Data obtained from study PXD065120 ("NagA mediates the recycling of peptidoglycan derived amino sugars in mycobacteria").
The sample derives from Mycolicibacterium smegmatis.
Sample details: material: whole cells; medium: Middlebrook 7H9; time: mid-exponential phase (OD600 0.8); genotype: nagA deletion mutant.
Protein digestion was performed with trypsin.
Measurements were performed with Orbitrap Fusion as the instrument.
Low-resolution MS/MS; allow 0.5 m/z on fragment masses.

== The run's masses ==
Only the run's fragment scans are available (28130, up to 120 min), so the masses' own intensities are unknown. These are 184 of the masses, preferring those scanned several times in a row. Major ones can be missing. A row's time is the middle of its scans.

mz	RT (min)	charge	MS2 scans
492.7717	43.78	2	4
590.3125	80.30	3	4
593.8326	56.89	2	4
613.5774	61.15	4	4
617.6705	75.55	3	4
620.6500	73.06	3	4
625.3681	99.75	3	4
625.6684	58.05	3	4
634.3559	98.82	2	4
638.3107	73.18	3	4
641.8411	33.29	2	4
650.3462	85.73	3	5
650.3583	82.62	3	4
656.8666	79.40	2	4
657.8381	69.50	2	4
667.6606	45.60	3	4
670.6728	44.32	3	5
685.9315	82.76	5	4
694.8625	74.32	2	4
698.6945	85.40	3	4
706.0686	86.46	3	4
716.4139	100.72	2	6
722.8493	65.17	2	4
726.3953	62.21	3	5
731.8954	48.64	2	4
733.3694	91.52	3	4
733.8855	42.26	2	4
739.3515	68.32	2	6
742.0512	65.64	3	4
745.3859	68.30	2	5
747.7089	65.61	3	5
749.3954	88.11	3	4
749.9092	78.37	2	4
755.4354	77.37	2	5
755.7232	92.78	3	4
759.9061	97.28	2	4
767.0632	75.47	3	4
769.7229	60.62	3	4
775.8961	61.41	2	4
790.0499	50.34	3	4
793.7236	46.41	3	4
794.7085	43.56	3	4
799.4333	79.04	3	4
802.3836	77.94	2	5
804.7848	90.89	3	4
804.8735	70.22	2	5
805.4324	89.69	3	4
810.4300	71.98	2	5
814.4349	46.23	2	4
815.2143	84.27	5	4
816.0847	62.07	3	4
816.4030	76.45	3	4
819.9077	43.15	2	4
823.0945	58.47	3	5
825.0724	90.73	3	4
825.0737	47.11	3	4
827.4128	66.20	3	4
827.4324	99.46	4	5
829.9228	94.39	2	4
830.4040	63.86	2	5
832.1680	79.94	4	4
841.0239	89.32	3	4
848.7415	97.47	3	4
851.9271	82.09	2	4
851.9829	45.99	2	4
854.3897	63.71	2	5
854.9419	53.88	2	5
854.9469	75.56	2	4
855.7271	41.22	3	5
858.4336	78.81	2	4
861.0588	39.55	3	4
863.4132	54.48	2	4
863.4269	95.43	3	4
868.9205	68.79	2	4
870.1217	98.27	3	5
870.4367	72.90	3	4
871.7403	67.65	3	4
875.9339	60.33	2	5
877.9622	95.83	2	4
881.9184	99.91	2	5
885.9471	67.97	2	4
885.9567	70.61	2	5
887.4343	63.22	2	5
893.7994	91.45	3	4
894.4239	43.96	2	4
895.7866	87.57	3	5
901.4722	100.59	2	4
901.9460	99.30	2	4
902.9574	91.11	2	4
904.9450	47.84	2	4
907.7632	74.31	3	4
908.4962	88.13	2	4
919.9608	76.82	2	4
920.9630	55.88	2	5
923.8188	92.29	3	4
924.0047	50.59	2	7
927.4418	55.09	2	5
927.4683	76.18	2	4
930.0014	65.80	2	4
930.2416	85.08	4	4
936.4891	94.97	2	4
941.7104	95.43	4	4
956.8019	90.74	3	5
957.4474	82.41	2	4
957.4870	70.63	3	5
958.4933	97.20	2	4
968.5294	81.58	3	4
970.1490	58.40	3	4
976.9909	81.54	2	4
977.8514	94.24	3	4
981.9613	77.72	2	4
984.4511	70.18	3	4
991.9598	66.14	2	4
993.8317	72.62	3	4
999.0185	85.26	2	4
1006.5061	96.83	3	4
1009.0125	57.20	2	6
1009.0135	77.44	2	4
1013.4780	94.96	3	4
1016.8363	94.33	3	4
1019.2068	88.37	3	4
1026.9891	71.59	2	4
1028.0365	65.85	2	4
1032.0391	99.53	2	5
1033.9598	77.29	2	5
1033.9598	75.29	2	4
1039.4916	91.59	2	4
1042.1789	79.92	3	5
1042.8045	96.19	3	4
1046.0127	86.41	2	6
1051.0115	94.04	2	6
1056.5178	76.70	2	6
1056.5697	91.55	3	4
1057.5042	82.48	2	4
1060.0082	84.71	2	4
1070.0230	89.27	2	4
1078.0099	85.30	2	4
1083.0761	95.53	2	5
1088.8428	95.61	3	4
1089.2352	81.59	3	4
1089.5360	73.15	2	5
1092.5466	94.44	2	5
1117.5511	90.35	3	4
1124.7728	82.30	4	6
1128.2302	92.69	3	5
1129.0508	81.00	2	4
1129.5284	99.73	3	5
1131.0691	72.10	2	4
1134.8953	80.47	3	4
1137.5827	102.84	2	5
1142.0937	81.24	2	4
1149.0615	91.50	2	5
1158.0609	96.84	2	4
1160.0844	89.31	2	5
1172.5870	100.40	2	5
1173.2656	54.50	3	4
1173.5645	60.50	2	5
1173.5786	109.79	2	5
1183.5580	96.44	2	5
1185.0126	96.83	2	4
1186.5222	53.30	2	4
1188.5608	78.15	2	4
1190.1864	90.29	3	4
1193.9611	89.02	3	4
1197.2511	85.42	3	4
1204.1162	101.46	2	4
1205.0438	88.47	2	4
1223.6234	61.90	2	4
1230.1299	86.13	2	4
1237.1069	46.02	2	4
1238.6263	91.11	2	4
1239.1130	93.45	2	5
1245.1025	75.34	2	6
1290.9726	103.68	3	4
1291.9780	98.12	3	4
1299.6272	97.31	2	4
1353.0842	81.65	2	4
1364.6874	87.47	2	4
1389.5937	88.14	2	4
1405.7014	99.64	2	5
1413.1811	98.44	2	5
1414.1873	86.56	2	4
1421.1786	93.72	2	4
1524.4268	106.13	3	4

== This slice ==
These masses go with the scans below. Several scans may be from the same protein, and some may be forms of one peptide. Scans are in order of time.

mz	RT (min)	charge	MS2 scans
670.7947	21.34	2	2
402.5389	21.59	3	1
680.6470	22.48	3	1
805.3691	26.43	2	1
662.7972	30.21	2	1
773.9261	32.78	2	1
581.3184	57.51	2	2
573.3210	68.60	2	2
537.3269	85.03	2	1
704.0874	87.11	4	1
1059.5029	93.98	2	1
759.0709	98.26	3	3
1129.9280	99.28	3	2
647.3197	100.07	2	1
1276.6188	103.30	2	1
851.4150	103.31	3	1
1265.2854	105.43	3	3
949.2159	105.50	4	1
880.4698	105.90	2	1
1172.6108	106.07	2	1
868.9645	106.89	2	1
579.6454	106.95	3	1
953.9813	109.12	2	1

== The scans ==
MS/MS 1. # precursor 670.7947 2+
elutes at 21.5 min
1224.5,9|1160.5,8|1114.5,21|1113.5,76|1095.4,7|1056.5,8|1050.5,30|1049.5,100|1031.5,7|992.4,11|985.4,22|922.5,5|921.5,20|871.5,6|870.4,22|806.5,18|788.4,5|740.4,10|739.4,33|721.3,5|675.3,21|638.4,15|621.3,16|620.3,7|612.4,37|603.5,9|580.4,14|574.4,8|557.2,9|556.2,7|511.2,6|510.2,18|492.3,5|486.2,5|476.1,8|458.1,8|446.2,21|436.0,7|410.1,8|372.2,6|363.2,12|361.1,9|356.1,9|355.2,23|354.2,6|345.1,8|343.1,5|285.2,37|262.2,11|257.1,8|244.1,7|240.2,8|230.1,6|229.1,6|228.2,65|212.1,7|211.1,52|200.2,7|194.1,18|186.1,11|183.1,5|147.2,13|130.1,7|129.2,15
Suggested sequence: VQGADMTQM(+15.99)TDK
Reliability: 99%
Fragment annotation:
  147.2 y1
  262.2 y2
  363.2 y3
  510.2 y4
  638.4 y5
  739.4 y6
  870.4 y7
  985.4 y8
  1056.5 y9
  1113.5 y10
  557.2 y10²⁺
  228.2 b2
  285.2 b3
  129.2 y1-H2O
  244.1 y2-H2O
  345.1 y3-H2O
  492.3 y4-H2O
  620.3 y5-H2O
  721.3 y6-H2O
  1095.4 y10-H2O
  1224.5 y11-NH3
  612.4 y11-H2O²⁺
  211.1 b2-NH3
  200.2 a2
  257.1 a3
  574.4 a6
  621.3 y5-NH3 or y11²⁺
  511.2 y4 M+1
  740.4 y6 M+1
  871.5 y7 M+1
  1114.5 y10 M+1

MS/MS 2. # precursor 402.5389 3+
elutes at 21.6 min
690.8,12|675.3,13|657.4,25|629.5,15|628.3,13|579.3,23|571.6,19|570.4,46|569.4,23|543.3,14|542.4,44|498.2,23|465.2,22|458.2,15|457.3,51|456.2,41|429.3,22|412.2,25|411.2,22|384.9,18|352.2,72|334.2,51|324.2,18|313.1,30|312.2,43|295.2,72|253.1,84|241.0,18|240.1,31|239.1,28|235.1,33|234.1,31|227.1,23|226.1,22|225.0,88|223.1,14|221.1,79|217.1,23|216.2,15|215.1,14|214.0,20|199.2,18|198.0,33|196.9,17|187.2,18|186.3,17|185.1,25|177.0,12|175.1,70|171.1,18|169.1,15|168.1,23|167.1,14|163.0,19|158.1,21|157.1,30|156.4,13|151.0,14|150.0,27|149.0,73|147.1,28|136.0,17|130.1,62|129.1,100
Suggested sequence: HDVLNESVHR
Reliability: 99%
Fragment annotation:
  175.1 y1
  312.2 y2
  411.2 y3
  498.2 y4
  253.1 b2
  352.2 b3
  465.2 b4
  579.3 b5
  225.0 a2
  324.2 a3
  157.1 y1-H2O or y2²⁺

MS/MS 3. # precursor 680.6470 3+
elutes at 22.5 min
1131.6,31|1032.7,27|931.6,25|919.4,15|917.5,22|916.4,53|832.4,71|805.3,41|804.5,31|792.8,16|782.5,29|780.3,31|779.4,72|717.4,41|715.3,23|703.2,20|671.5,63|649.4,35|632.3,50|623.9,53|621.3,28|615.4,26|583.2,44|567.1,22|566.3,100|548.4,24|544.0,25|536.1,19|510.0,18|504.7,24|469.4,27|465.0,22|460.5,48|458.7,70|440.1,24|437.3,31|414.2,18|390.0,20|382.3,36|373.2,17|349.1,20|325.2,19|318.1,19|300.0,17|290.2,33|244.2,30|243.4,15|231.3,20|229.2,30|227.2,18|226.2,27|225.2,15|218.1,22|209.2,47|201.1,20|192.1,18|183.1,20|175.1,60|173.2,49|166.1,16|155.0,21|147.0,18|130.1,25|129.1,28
Suggested sequence: AENKPDHSETVDGQLEDR
Reliability: 99%
Fragment annotation:
  175.1 y1
  290.2 y2
  717.4 y6
  832.4 y7
  931.6 y8
  201.1 b2
  504.7 b9²⁺
  183.1 b2-H2O
  173.2 a2

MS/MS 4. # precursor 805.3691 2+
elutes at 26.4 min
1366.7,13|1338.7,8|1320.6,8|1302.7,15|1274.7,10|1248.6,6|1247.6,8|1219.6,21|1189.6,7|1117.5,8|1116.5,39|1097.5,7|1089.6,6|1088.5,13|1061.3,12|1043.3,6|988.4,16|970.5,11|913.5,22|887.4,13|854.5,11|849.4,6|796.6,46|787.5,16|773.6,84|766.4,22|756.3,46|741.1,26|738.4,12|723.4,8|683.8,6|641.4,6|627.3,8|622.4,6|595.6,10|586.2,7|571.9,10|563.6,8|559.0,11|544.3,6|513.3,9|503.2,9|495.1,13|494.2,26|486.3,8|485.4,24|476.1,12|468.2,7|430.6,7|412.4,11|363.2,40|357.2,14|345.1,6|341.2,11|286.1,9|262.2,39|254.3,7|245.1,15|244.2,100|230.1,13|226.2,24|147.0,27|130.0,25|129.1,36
Against scan 1, this peptide measures about 269.15 Da heavier. Recurring here: that scan's y1, y2 and y3.
Suggested sequence: ERVQGADMTQMTDK
Reliability: 99%
Fragment annotation:
  147.0 y1
  262.2 y2
  363.2 y3
  494.2 y4
  622.4 y5
  723.4 y6
  854.5 y7
  1097.5 y10
  741.1 y13²⁺
  286.1 b2
  513.3 b4
  641.4 b6
  756.3 b7
  887.4 b8
  988.4 b9
  1116.5 b10
  559.0 b10²⁺
  1247.6 b11
  129.1 y1-H2O
  345.1 y3-H2O
  970.5 b9-H2O
  357.2 a3
  1088.5 a10
  1320.6 a12
  476.1 y4-H2O or y8-H2O²⁺
  485.4 y8²⁺ or a4
  796.6 p-H2O²⁺
  1117.5 b10 M+1
  1248.6 b11 M+1

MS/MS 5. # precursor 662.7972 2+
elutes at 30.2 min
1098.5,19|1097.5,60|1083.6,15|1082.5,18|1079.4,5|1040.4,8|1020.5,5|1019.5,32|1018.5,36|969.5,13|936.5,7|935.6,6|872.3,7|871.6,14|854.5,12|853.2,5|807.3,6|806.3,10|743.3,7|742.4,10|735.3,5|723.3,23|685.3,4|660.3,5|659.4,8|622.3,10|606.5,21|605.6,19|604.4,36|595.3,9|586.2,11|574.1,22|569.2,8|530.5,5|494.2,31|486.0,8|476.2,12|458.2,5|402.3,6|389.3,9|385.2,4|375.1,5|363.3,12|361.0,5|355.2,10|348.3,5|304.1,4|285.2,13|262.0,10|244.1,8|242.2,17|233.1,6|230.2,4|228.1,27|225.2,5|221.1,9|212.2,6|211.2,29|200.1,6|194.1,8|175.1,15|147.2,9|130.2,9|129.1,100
Compared with scan 1, this peptide measures about 16.00 Da lighter. Shared peaks include that scan's b2, b3, y1, y2 and y3. Shifted by that mass: scan 1's y4 to 494.2, y5 to 622.3, y6 to 723.3, y7 to 854.5, y8 to 969.5.
Suggested sequence: VQGADMTQMTDK
Reliability: 99%
Fragment annotation:
  147.2 y1
  262.0 y2
  363.3 y3
  494.2 y4
  622.3 y5
  723.3 y6
  854.5 y7
  969.5 y8
  1040.4 y9
  1097.5 y10
  228.1 b2
  285.2 b3
  129.1 y1-H2O
  244.1 y2-H2O
  211.2 b2-NH3
  685.3 b7-H2O
  200.1 a2
  476.2 y4-H2O or y8-H2O²⁺
  604.4 y11-H2O²⁺ or y5-H2O
  1098.5 y10 M+1

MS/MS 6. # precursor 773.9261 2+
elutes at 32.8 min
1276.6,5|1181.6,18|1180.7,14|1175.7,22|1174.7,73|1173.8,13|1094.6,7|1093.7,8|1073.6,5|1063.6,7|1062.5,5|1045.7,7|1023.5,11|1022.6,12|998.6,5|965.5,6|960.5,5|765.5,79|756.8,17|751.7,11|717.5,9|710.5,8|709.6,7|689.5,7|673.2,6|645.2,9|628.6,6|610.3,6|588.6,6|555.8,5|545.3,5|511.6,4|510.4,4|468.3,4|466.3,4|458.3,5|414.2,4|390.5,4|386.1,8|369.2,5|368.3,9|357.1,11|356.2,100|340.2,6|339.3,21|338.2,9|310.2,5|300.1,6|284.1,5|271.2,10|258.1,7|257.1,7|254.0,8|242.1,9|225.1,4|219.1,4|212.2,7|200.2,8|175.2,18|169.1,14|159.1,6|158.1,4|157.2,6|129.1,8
Suggested sequence: IGPVSAGGGAAVGGHAIR
Reliability: 90%
Fragment annotation:
  175.2 y1
  610.3 y6
  709.6 y7
  965.5 y11
  1022.6 y12
  1093.7 y13
  1180.7 y14
  717.5 y17²⁺
  157.2 y1-H2O
  271.2 y2-NH3
  339.3 a4
  1094.6 y13 M+1

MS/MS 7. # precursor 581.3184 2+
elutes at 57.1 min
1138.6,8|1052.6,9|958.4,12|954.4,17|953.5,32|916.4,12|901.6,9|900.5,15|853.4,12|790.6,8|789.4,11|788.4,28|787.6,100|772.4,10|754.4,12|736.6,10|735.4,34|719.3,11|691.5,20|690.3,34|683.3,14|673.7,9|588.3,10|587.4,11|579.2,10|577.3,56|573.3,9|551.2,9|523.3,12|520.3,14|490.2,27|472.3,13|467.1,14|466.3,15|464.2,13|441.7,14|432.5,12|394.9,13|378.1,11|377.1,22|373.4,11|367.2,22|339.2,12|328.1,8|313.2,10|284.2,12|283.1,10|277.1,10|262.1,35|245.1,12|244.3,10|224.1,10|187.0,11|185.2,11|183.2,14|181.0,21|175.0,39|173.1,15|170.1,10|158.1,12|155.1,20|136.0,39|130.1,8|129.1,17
Suggested sequence: NM(+15.99)LPLLTSTR
Reliability: 99%
Fragment annotation:
  175.0 y1
  464.2 y4
  577.3 y5
  690.3 y6
  787.6 y7
  900.5 y8
  262.1 b2
  472.3 b4
  158.1 y1-NH3
  245.1 b2-NH3
  691.5 y6 M+1
  788.4 y7 M+1
  901.6 y8 M+1

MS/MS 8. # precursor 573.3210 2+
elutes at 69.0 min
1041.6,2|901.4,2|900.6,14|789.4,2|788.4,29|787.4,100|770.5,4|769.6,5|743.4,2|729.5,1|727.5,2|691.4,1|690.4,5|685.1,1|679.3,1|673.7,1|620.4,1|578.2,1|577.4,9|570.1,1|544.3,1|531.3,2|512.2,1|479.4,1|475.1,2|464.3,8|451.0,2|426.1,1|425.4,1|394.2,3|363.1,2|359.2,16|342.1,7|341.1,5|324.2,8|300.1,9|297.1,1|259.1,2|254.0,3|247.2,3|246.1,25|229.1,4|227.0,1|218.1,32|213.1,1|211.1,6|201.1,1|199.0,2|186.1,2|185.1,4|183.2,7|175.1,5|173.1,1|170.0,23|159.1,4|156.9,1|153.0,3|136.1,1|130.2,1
Against scan 7, the neutral mass is about 15.99 Da lighter. Shared peaks include that scan's y1, y4, y5, y6, y7 and y8. Moved by the same mass: scan 7's b2 to 246.1.
Suggested sequence: NMLPLLTSTR
Reliability: 99%
Fragment annotation:
  175.1 y1
  363.1 y3
  464.3 y4
  577.4 y5
  690.4 y6
  787.4 y7
  394.2 y7²⁺
  900.6 y8
  451.0 y8²⁺
  246.1 b2
  359.2 b3
  769.6 y7-H2O
  229.1 b2-NH3
  341.1 b3-H2O
  342.1 b3-NH3
  218.1 a2
  578.2 y5 M+1
  691.4 y6 M+1
  788.4 y7 M+1
  901.4 y8 M+1

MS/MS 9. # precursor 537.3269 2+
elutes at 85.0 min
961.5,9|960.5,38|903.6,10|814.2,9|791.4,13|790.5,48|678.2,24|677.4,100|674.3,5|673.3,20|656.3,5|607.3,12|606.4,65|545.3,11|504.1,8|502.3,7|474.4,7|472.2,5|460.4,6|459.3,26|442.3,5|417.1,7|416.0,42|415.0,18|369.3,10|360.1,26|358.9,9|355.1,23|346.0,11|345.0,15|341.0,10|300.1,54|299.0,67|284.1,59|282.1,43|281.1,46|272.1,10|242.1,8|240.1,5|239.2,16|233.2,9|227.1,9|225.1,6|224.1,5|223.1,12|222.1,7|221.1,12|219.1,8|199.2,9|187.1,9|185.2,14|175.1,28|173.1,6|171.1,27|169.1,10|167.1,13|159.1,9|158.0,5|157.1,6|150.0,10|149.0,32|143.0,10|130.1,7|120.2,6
Suggested sequence: IGLLAFVANR
Reliability: 99%
Fragment annotation:
  175.1 y1
  360.1 y3
  459.3 y4
  606.4 y5
  677.4 y6
  790.5 y7
  903.6 y8
  960.5 y9
  171.1 b2
  284.1 b3
  157.1 y1-H2O
  272.1 y2-NH3
  442.3 y4-NH3
  143.0 a2
  369.3 a4
  120.2 imm(F)
  460.4 y4 M+1
  607.3 y5 M+1
  678.2 y6 M+1
  791.4 y7 M+1
  961.5 y9 M+1

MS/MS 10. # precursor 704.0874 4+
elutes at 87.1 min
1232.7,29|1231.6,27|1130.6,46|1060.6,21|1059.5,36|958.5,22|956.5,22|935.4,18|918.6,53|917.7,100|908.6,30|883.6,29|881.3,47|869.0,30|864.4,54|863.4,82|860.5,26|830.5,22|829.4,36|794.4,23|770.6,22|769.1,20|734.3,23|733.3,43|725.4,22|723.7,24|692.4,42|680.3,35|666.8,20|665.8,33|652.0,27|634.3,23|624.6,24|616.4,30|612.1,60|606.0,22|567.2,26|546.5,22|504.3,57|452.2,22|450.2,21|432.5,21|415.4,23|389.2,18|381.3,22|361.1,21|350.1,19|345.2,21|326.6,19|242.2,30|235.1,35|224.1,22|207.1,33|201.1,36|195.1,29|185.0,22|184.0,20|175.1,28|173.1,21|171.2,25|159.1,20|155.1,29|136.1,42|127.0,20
Suggested sequence: GHWADIGGSVPGSFDVTATEHFAEGLR
Reliability: 99%
Fragment annotation:
  175.1 y1
  345.2 y3
  173.1 y3²⁺
  692.4 y6
  829.4 y7
  415.4 y7²⁺
  958.5 y8
  1059.5 y9
  1130.6 y10
  1231.6 y11
  616.4 y11²⁺
  665.8 y12²⁺
  723.7 y13²⁺
  869.0 y16²⁺
  917.7 y17²⁺
  612.1 y17³⁺
  195.1 b2
  381.3 b3
  452.2 b4
  567.2 b5
  680.3 b6
  794.4 b8
  881.3 b9
  863.4 b9-H2O
  733.3 b15-H2O²⁺
  159.1 imm(W)
  830.5 y7 M+1
  864.4 b9-H2O M+1
  1060.6 y9 M+1

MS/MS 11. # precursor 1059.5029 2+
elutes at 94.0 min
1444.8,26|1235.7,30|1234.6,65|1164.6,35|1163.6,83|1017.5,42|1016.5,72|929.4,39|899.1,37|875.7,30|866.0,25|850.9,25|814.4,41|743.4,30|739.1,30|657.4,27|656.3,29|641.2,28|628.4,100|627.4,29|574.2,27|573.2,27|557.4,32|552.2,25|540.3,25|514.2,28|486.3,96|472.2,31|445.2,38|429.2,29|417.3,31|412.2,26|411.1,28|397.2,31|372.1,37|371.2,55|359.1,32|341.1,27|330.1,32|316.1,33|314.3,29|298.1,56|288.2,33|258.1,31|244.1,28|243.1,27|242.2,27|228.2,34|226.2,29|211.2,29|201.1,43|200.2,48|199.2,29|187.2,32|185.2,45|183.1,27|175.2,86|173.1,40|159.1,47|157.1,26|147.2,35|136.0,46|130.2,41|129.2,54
Suggested sequence: DSLENDPLAFSDADAAPLTR
Reliability: 99%
Fragment annotation:
  175.2 y1
  486.3 y4
  557.4 y5
  628.4 y6
  743.4 y7
  814.4 y8
  929.4 y9
  1016.5 y10
  1163.6 y11
  1234.6 y12
  1444.8 y14
  316.1 b3
  445.2 b4
  157.1 y1-H2O
  540.3 y5-NH3
  573.2 y11-H2O²⁺
  185.2 b2-H2O
  298.1 b3-H2O
  656.3 b6-H2O
  288.2 a3
  1017.5 y10 M+1
  1164.6 y11 M+1
  1235.7 y12 M+1

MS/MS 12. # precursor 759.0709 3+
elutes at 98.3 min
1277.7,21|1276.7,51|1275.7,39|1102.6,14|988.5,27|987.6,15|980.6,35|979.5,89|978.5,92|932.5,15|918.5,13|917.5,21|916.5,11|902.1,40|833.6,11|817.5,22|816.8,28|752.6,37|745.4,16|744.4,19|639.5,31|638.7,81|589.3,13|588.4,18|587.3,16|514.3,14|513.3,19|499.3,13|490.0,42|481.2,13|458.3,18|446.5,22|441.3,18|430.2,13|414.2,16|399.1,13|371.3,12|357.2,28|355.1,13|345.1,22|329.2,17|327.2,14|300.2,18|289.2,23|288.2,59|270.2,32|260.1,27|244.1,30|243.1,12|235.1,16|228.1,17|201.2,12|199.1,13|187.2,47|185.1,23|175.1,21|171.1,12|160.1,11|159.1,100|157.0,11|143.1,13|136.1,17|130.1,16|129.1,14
Suggested sequence: SVTWGIEGGLPSIPHGVWLNR
Reliability: 99%
Fragment annotation:
  175.1 y1
  289.2 y2
  588.4 y4
  744.4 y6
  441.3 y7²⁺
  978.5 y8
  490.0 y8²⁺
  1275.7 y11
  638.7 y11²⁺
  816.8 y15²⁺
  187.2 b2
  288.2 b3
  270.2 b3-H2O
  513.3 b5-H2O
  260.1 a3
  159.1 imm(W)

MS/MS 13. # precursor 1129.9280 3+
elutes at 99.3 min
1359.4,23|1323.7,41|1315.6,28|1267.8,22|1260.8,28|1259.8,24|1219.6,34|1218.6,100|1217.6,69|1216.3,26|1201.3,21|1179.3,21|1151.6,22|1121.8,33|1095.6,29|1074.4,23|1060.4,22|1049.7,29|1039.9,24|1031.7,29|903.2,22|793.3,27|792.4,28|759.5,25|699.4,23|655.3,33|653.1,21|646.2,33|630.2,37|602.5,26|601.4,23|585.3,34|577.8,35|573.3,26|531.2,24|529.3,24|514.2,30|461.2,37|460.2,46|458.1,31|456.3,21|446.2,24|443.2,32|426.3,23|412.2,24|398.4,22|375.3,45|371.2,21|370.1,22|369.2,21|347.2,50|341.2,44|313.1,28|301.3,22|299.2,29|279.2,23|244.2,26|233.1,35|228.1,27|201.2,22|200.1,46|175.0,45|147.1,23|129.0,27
Suggested sequence: LFGGLIAAQSLGAAGATVDDDKVPQSLHAYFVR
Reliability: 60%
Fragment annotation:
  175.0 y1
  655.3 y5
  792.4 y6
  1217.6 y10
  375.3 b4
  601.4 b6
  233.1 a2
  573.3 a6

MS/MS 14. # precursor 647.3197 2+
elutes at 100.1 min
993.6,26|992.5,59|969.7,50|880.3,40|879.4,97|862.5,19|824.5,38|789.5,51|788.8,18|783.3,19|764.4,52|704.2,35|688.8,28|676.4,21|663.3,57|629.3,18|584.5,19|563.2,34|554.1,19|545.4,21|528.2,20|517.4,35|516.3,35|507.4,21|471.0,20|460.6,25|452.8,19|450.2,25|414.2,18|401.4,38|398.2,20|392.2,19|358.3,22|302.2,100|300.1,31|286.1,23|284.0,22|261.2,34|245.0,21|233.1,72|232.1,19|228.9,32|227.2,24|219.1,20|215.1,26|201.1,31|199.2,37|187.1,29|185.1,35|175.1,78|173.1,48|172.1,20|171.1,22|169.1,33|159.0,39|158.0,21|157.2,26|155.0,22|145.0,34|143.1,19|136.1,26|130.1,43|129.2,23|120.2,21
Suggested sequence: DGELDTFDLLR
Reliability: 99%
Fragment annotation:
  175.1 y1
  401.4 y3
  516.3 y4
  663.3 y5
  764.4 y6
  879.4 y7
  992.5 y8
  173.1 b2
  302.2 b3
  157.2 y1-H2O
  155.0 b2-H2O
  284.0 b3-H2O
  145.0 a2
  120.2 imm(F)
  880.3 y7 M+1
  993.6 y8 M+1

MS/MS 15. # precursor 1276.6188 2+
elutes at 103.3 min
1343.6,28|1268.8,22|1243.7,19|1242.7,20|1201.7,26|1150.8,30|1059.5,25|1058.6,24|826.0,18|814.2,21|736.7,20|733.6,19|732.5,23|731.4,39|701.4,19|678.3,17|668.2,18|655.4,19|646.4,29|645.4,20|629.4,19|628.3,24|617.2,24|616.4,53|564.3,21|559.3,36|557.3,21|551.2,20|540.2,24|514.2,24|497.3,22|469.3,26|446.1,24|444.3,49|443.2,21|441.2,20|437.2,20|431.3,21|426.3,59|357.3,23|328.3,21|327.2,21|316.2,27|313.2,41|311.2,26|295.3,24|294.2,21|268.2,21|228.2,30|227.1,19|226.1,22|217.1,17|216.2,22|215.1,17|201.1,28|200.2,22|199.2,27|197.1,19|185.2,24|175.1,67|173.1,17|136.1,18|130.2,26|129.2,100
Suggested sequence: DSKIDSLYEGTTAIQAQDFFFR
Reliability: 90%
Fragment annotation:
  469.3 y3
  616.4 y4
  731.4 y5
  1058.6 y8
  1242.7 y10
  1343.6 y11
  444.3 b4
  559.3 b5
  646.4 b6
  185.2 b2-H2O
  313.2 b3-H2O
  426.3 b4-H2O
  628.3 b6-H2O
  175.1 y1 or a2
  136.1 imm(Y)
  617.2 y4 M+1
  732.5 y5 M+1
  1243.7 y10 M+1

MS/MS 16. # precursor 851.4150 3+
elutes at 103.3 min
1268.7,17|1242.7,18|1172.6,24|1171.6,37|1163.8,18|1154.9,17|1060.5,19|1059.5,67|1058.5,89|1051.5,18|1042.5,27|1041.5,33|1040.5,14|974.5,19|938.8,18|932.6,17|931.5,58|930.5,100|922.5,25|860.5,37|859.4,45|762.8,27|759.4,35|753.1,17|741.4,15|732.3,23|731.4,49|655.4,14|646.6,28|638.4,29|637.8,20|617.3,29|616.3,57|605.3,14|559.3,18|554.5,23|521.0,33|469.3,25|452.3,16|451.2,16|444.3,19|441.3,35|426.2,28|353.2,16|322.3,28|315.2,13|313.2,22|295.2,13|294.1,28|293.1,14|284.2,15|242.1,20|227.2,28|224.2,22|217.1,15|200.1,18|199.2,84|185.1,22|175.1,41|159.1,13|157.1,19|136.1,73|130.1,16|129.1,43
The same neutral mass as scan 15, in a different charge state and at about the same time. Recurring here: that scan's b4, b5, y3, y4, y5, y8 and y10.
Suggested sequence: DSKIDSLYEGTTAIQAQDFFFR
Reliability: 99%
Fragment annotation:
  175.1 y1
  322.3 y2
  469.3 y3
  616.3 y4
  731.4 y5
  859.4 y6
  930.5 y7
  1058.5 y8
  1171.6 y9
  1242.7 y10
  444.3 b4
  559.3 b5
  759.4 b7
  922.5 b8
  1051.5 b9
  605.3 b11²⁺
  451.2 y3-H2O
  1040.5 y8-H2O
  1041.5 y8-NH3
  185.1 b2-H2O
  313.2 b3-H2O
  426.2 b4-H2O
  741.4 b7-H2O
  136.1 imm(Y)
  617.3 y4 M+1
  732.3 y5 M+1
  931.5 y7 M+1
  1059.5 y8 M+1
  1172.6 y9 M+1

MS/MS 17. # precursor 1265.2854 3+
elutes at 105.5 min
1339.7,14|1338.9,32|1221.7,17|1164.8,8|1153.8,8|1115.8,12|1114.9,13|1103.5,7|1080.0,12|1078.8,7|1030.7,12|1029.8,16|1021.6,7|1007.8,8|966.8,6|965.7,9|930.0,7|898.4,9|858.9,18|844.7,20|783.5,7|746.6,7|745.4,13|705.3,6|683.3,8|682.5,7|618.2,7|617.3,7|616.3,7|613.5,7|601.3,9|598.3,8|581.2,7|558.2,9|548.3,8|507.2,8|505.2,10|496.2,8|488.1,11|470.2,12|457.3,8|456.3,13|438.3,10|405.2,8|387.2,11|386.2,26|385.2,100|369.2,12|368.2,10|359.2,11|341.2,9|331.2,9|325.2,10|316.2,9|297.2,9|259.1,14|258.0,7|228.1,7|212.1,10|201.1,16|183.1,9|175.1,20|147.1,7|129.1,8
Suggested sequence: GTAEEQFLGSVFSNVAVQAGDTFERPSAGGGGLGDPLR
Reliability: 90%
Fragment annotation:
  175.1 y1
  385.2 y3
  898.4 y10
  1153.8 y13
  930.0 y19²⁺
  965.7 y20²⁺
  1029.8 y21²⁺
  1114.9 y23²⁺
  359.2 b4
  488.1 b5
  616.3 b6
  368.2 y3-NH3
  212.1 b3-H2O
  341.2 b4-H2O
  470.2 b5-H2O
  598.3 b6-H2O
  745.4 b7-H2O
  331.2 a4
  386.2 y3 M+1
  746.6 b7-H2O M+1

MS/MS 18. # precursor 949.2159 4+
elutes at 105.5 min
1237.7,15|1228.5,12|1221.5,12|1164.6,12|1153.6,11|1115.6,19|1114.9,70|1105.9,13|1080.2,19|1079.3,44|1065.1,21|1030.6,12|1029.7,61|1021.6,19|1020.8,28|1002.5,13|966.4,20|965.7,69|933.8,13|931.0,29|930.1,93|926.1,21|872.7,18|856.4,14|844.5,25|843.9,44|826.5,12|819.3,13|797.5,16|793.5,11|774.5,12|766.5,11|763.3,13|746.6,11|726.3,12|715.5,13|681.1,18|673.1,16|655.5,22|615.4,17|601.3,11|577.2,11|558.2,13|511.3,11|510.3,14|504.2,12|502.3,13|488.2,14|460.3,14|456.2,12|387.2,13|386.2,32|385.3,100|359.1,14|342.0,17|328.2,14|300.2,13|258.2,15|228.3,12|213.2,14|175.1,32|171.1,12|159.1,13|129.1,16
The same neutral mass as scan 17, at another charge and at about the same time. The peaks in common include scan 17's b5, y1, y3, y13, y19²⁺, y20²⁺, y21²⁺ and y23²⁺.
Suggested sequence: GTAEEQFLGSVFSNVAVQAGDTFERPSAGGGGLGDPLR
Reliability: 99%
Fragment annotation:
  175.1 y1
  385.3 y3
  1153.6 y13
  655.5 y14²⁺
  793.5 y16²⁺
  930.1 y19²⁺
  965.7 y20²⁺
  1029.7 y21²⁺
  1079.3 y22²⁺
  1114.9 y23²⁺
  1221.5 y25²⁺
  159.1 b2
  359.1 b4
  488.2 b5
  763.3 b7
  766.5 y8-H2O
  1002.5 b10-H2O
  843.9 y26³⁺ or y17²⁺
  386.2 y3 M+1

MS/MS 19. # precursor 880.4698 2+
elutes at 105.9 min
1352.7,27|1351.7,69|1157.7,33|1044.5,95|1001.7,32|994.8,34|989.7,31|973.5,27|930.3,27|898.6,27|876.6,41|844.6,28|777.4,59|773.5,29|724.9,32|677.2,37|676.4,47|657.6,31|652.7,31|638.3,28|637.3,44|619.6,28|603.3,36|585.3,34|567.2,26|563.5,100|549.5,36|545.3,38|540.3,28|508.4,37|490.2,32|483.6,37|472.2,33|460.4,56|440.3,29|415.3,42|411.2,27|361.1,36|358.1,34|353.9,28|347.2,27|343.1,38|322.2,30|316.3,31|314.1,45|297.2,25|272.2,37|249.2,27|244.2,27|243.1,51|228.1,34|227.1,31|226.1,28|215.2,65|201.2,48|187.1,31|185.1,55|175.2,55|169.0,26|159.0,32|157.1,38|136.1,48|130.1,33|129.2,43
Suggested sequence: IEDSSALAEALTVLAEK
Reliability: 99%
Fragment annotation:
  347.2 y3
  460.4 y4
  773.5 y7
  844.6 y8
  973.5 y9
  1044.5 y10
  1157.7 y11
  243.1 b2
  358.1 b3
  603.3 b6
  129.2 y1-H2O
  226.1 b2-NH3
  585.3 b6-H2O
  898.6 b9-H2O
  215.2 a2

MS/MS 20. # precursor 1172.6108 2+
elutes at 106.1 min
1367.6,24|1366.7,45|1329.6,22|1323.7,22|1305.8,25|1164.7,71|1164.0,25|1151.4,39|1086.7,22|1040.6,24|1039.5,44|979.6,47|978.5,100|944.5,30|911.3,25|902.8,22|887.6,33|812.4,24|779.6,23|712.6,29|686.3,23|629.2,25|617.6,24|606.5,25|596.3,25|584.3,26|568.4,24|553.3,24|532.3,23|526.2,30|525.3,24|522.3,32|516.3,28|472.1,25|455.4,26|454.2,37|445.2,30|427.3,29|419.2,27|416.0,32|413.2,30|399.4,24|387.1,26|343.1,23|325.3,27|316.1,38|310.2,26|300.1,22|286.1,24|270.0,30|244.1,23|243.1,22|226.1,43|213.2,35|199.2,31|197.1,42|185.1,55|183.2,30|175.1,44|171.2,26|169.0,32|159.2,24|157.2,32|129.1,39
Suggested sequence: RAPEEVLEDVIDGYVTIAGAAR
Reliability: 90%
Fragment annotation:
  175.1 y1
  445.2 y5
  978.5 y10
  1305.8 y13
  325.3 b3
  454.2 b4
  1039.5 b9
  1366.7 b12
  157.2 y1-H2O
  300.1 y3-NH3
  427.3 y5-H2O
  129.1 a1
  979.6 y10 M+1
  1040.6 b9 M+1
  1367.6 b12 M+1

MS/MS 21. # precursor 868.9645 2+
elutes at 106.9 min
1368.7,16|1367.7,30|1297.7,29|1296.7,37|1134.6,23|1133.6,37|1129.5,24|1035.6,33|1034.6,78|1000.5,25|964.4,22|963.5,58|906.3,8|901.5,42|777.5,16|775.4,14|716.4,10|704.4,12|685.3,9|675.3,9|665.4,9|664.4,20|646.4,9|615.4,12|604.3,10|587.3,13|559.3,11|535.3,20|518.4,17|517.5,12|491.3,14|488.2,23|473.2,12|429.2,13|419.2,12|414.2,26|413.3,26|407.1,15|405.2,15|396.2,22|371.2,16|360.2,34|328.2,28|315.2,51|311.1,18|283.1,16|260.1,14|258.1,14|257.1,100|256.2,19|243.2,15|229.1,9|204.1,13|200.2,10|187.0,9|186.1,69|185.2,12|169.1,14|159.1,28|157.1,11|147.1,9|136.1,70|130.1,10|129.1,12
Suggested sequence: GQALAYVAGEIEQFIK
Reliability: 99%
Fragment annotation:
  147.1 y1
  260.1 y2
  407.1 y3
  535.3 y4
  664.4 y5
  777.5 y6
  963.5 y8
  1034.6 y9
  1133.6 y10
  1296.7 y11
  1367.7 y12
  186.1 b2
  257.1 b3
  604.3 b6
  129.1 y1-H2O
  243.2 y2-NH3
  646.4 y5-H2O
  169.1 b2-NH3
  587.3 b6-NH3
  685.3 b7-H2O
  229.1 a3
  413.3 a5
  675.3 a7 or y12-H2O²⁺
  136.1 imm(Y)
  665.4 y5 M+1
  964.4 y8 M+1
  1035.6 y9 M+1
  1134.6 y10 M+1
  1297.7 y11 M+1
  1368.7 y12 M+1

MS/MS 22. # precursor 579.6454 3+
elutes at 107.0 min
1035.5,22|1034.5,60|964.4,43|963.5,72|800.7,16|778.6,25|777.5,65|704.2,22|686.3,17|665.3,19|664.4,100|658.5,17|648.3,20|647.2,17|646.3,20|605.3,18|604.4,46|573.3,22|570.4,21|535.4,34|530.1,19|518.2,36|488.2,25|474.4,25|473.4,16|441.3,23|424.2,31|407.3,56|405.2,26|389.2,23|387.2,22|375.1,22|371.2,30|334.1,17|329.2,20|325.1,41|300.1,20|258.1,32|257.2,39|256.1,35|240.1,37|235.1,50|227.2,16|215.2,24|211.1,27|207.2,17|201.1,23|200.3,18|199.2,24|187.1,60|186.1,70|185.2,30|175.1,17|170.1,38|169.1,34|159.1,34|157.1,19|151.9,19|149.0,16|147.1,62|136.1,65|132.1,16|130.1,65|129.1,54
Same neutral mass as scan 21, at another charge and at about the same time. Recurring here: that scan's b6, y1, y3, y4, y5, y6, y8 and y9.
Suggested sequence: GQALAYVAGEIEQFIK
Reliability: 99%
Fragment annotation:
  147.1 y1
  407.3 y3
  535.4 y4
  664.4 y5
  777.5 y6
  963.5 y8
  1034.5 y9
  518.2 y9²⁺
  186.1 b2
  257.2 b3
  441.3 b5
  604.4 b6
  129.1 y1-H2O
  473.4 y8-H2O²⁺
  169.1 b2-NH3
  240.1 b3-NH3
  424.2 b5-NH3
  686.3 b7-NH3
  389.2 y3-H2O or y6²⁺
  136.1 imm(Y)
  605.3 b6 M+1
  665.3 y5 M+1
  778.6 y6 M+1
  964.4 y8 M+1
  1035.5 y9 M+1

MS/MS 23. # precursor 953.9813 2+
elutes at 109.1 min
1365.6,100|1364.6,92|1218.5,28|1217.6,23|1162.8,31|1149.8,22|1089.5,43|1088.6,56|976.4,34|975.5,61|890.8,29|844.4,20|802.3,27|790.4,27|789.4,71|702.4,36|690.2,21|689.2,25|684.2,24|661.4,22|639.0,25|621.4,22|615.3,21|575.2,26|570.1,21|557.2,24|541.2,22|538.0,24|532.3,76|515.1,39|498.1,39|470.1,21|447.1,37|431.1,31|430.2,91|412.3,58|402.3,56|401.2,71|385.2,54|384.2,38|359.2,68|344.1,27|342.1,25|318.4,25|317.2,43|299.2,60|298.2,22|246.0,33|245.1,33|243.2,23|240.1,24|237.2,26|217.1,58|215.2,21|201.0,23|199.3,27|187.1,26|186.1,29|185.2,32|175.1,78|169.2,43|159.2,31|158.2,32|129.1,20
Suggested sequence: IMNAIFELWSGIMPER
Reliability: 99%
Fragment annotation:
  175.1 y1
  401.2 y3
  532.3 y4
  702.4 y6
  789.4 y7
  975.5 y8
  1088.6 y9
  1217.6 y10
  1364.6 y11
  245.1 b2
  359.2 b3
  430.2 b4
  342.1 b3-NH3
  802.3 b7-NH3
  217.1 a2
  431.1 b4 M+1
  790.4 y7 M+1
  976.4 y8 M+1
  1089.5 y9 M+1

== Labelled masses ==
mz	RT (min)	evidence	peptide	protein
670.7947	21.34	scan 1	VQGADMTQM(+15.99)TDK	fadE5
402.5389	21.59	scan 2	HDVLNESVHR	Serine aminopeptidase S33 domain-containing protein (A0R515)
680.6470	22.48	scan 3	AENKPDHSETVDGQLEDR	Acetyl-CoA acetyltransferase (I7FKH8)
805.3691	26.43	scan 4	ERVQGADMTQMTDK	fadE5
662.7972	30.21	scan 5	VQGADMTQMTDK	fadE5
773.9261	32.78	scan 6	IGPVSAGGGAAVGGHAIR	ruvA
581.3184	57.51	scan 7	NM(+15.99)LPLLTSTR	fadE5
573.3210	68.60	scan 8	NMLPLLTSTR	fadE5
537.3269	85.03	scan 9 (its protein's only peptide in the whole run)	IGLLAFVANR	Methyltransferase type 11 (I7GGL6) (rests on one peptide)
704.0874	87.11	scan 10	GHWADIGGSVPGSFDVTATEHFAEGLR	N-methylhydantoinase (I7GB01)
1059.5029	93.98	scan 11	DSLENDPLAFSDADAAPLTR	Serine aminopeptidase S33 domain-containing protein (A0R515)
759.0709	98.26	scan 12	SVTWGIEGGLPSIPHGVWLNR	N-methylhydantoinase (I7GB01)
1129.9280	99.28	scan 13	LFGGLIAAQSLGAAGATVDDDKVPQSLHAYFVR (uncertain)	Acyl-CoA thioesterase (I7FUC6), if the peptide is right
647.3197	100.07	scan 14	DGELDTFDLLR	N-methylhydantoinase (I7GB01)
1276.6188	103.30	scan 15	DSKIDSLYEGTTAIQAQDFFFR	fadE5
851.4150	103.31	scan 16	DSKIDSLYEGTTAIQAQDFFFR	fadE5
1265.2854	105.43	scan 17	GTAEEQFLGSVFSNVAVQAGDTFERPSAGGGGLGDPLR	N-methylhydantoinase (I7GB01)
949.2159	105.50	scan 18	GTAEEQFLGSVFSNVAVQAGDTFERPSAGGGGLGDPLR	N-methylhydantoinase (I7GB01)
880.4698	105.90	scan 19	IEDSSALAEALTVLAEK	Serine aminopeptidase S33 domain-containing protein (A0R515)
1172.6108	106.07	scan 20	RAPEEVLEDVIDGYVTIAGAAR	N-methylhydantoinase (I7GB01)
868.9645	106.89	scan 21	GQALAYVAGEIEQFIK	fadE5
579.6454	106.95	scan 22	GQALAYVAGEIEQFIK	fadE5
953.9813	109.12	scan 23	IMNAIFELWSGIMPER	N-methylhydantoinase (I7GB01)

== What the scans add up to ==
- Scans 1, 4, 5, 7, 8, 15, 16, 21 and 22: 5 peptides of Broad-specificity linear acyl-CoA dehydrogenase FadE5 (fadE5, Q3L887). These scans cover residues 325-338, 439-460, 467-482 and 584-593 of its 611 residues.
- Scans 2, 11 and 19: 3 peptides of Serine aminopeptidase S33 domain-containing protein (MSMEG_6029, A0R515). These scans cover residues 100-116, 184-203 and 259-268 of its 283 residues.
- Scans 10, 12, 14, 17, 18, 20 and 23: 6 peptides of N-methylhydantoinase (MSMEI_3878, I7GB01). These scans cover residues 130-156, 350-365, 481-561 and 612-622 of its 656 residues.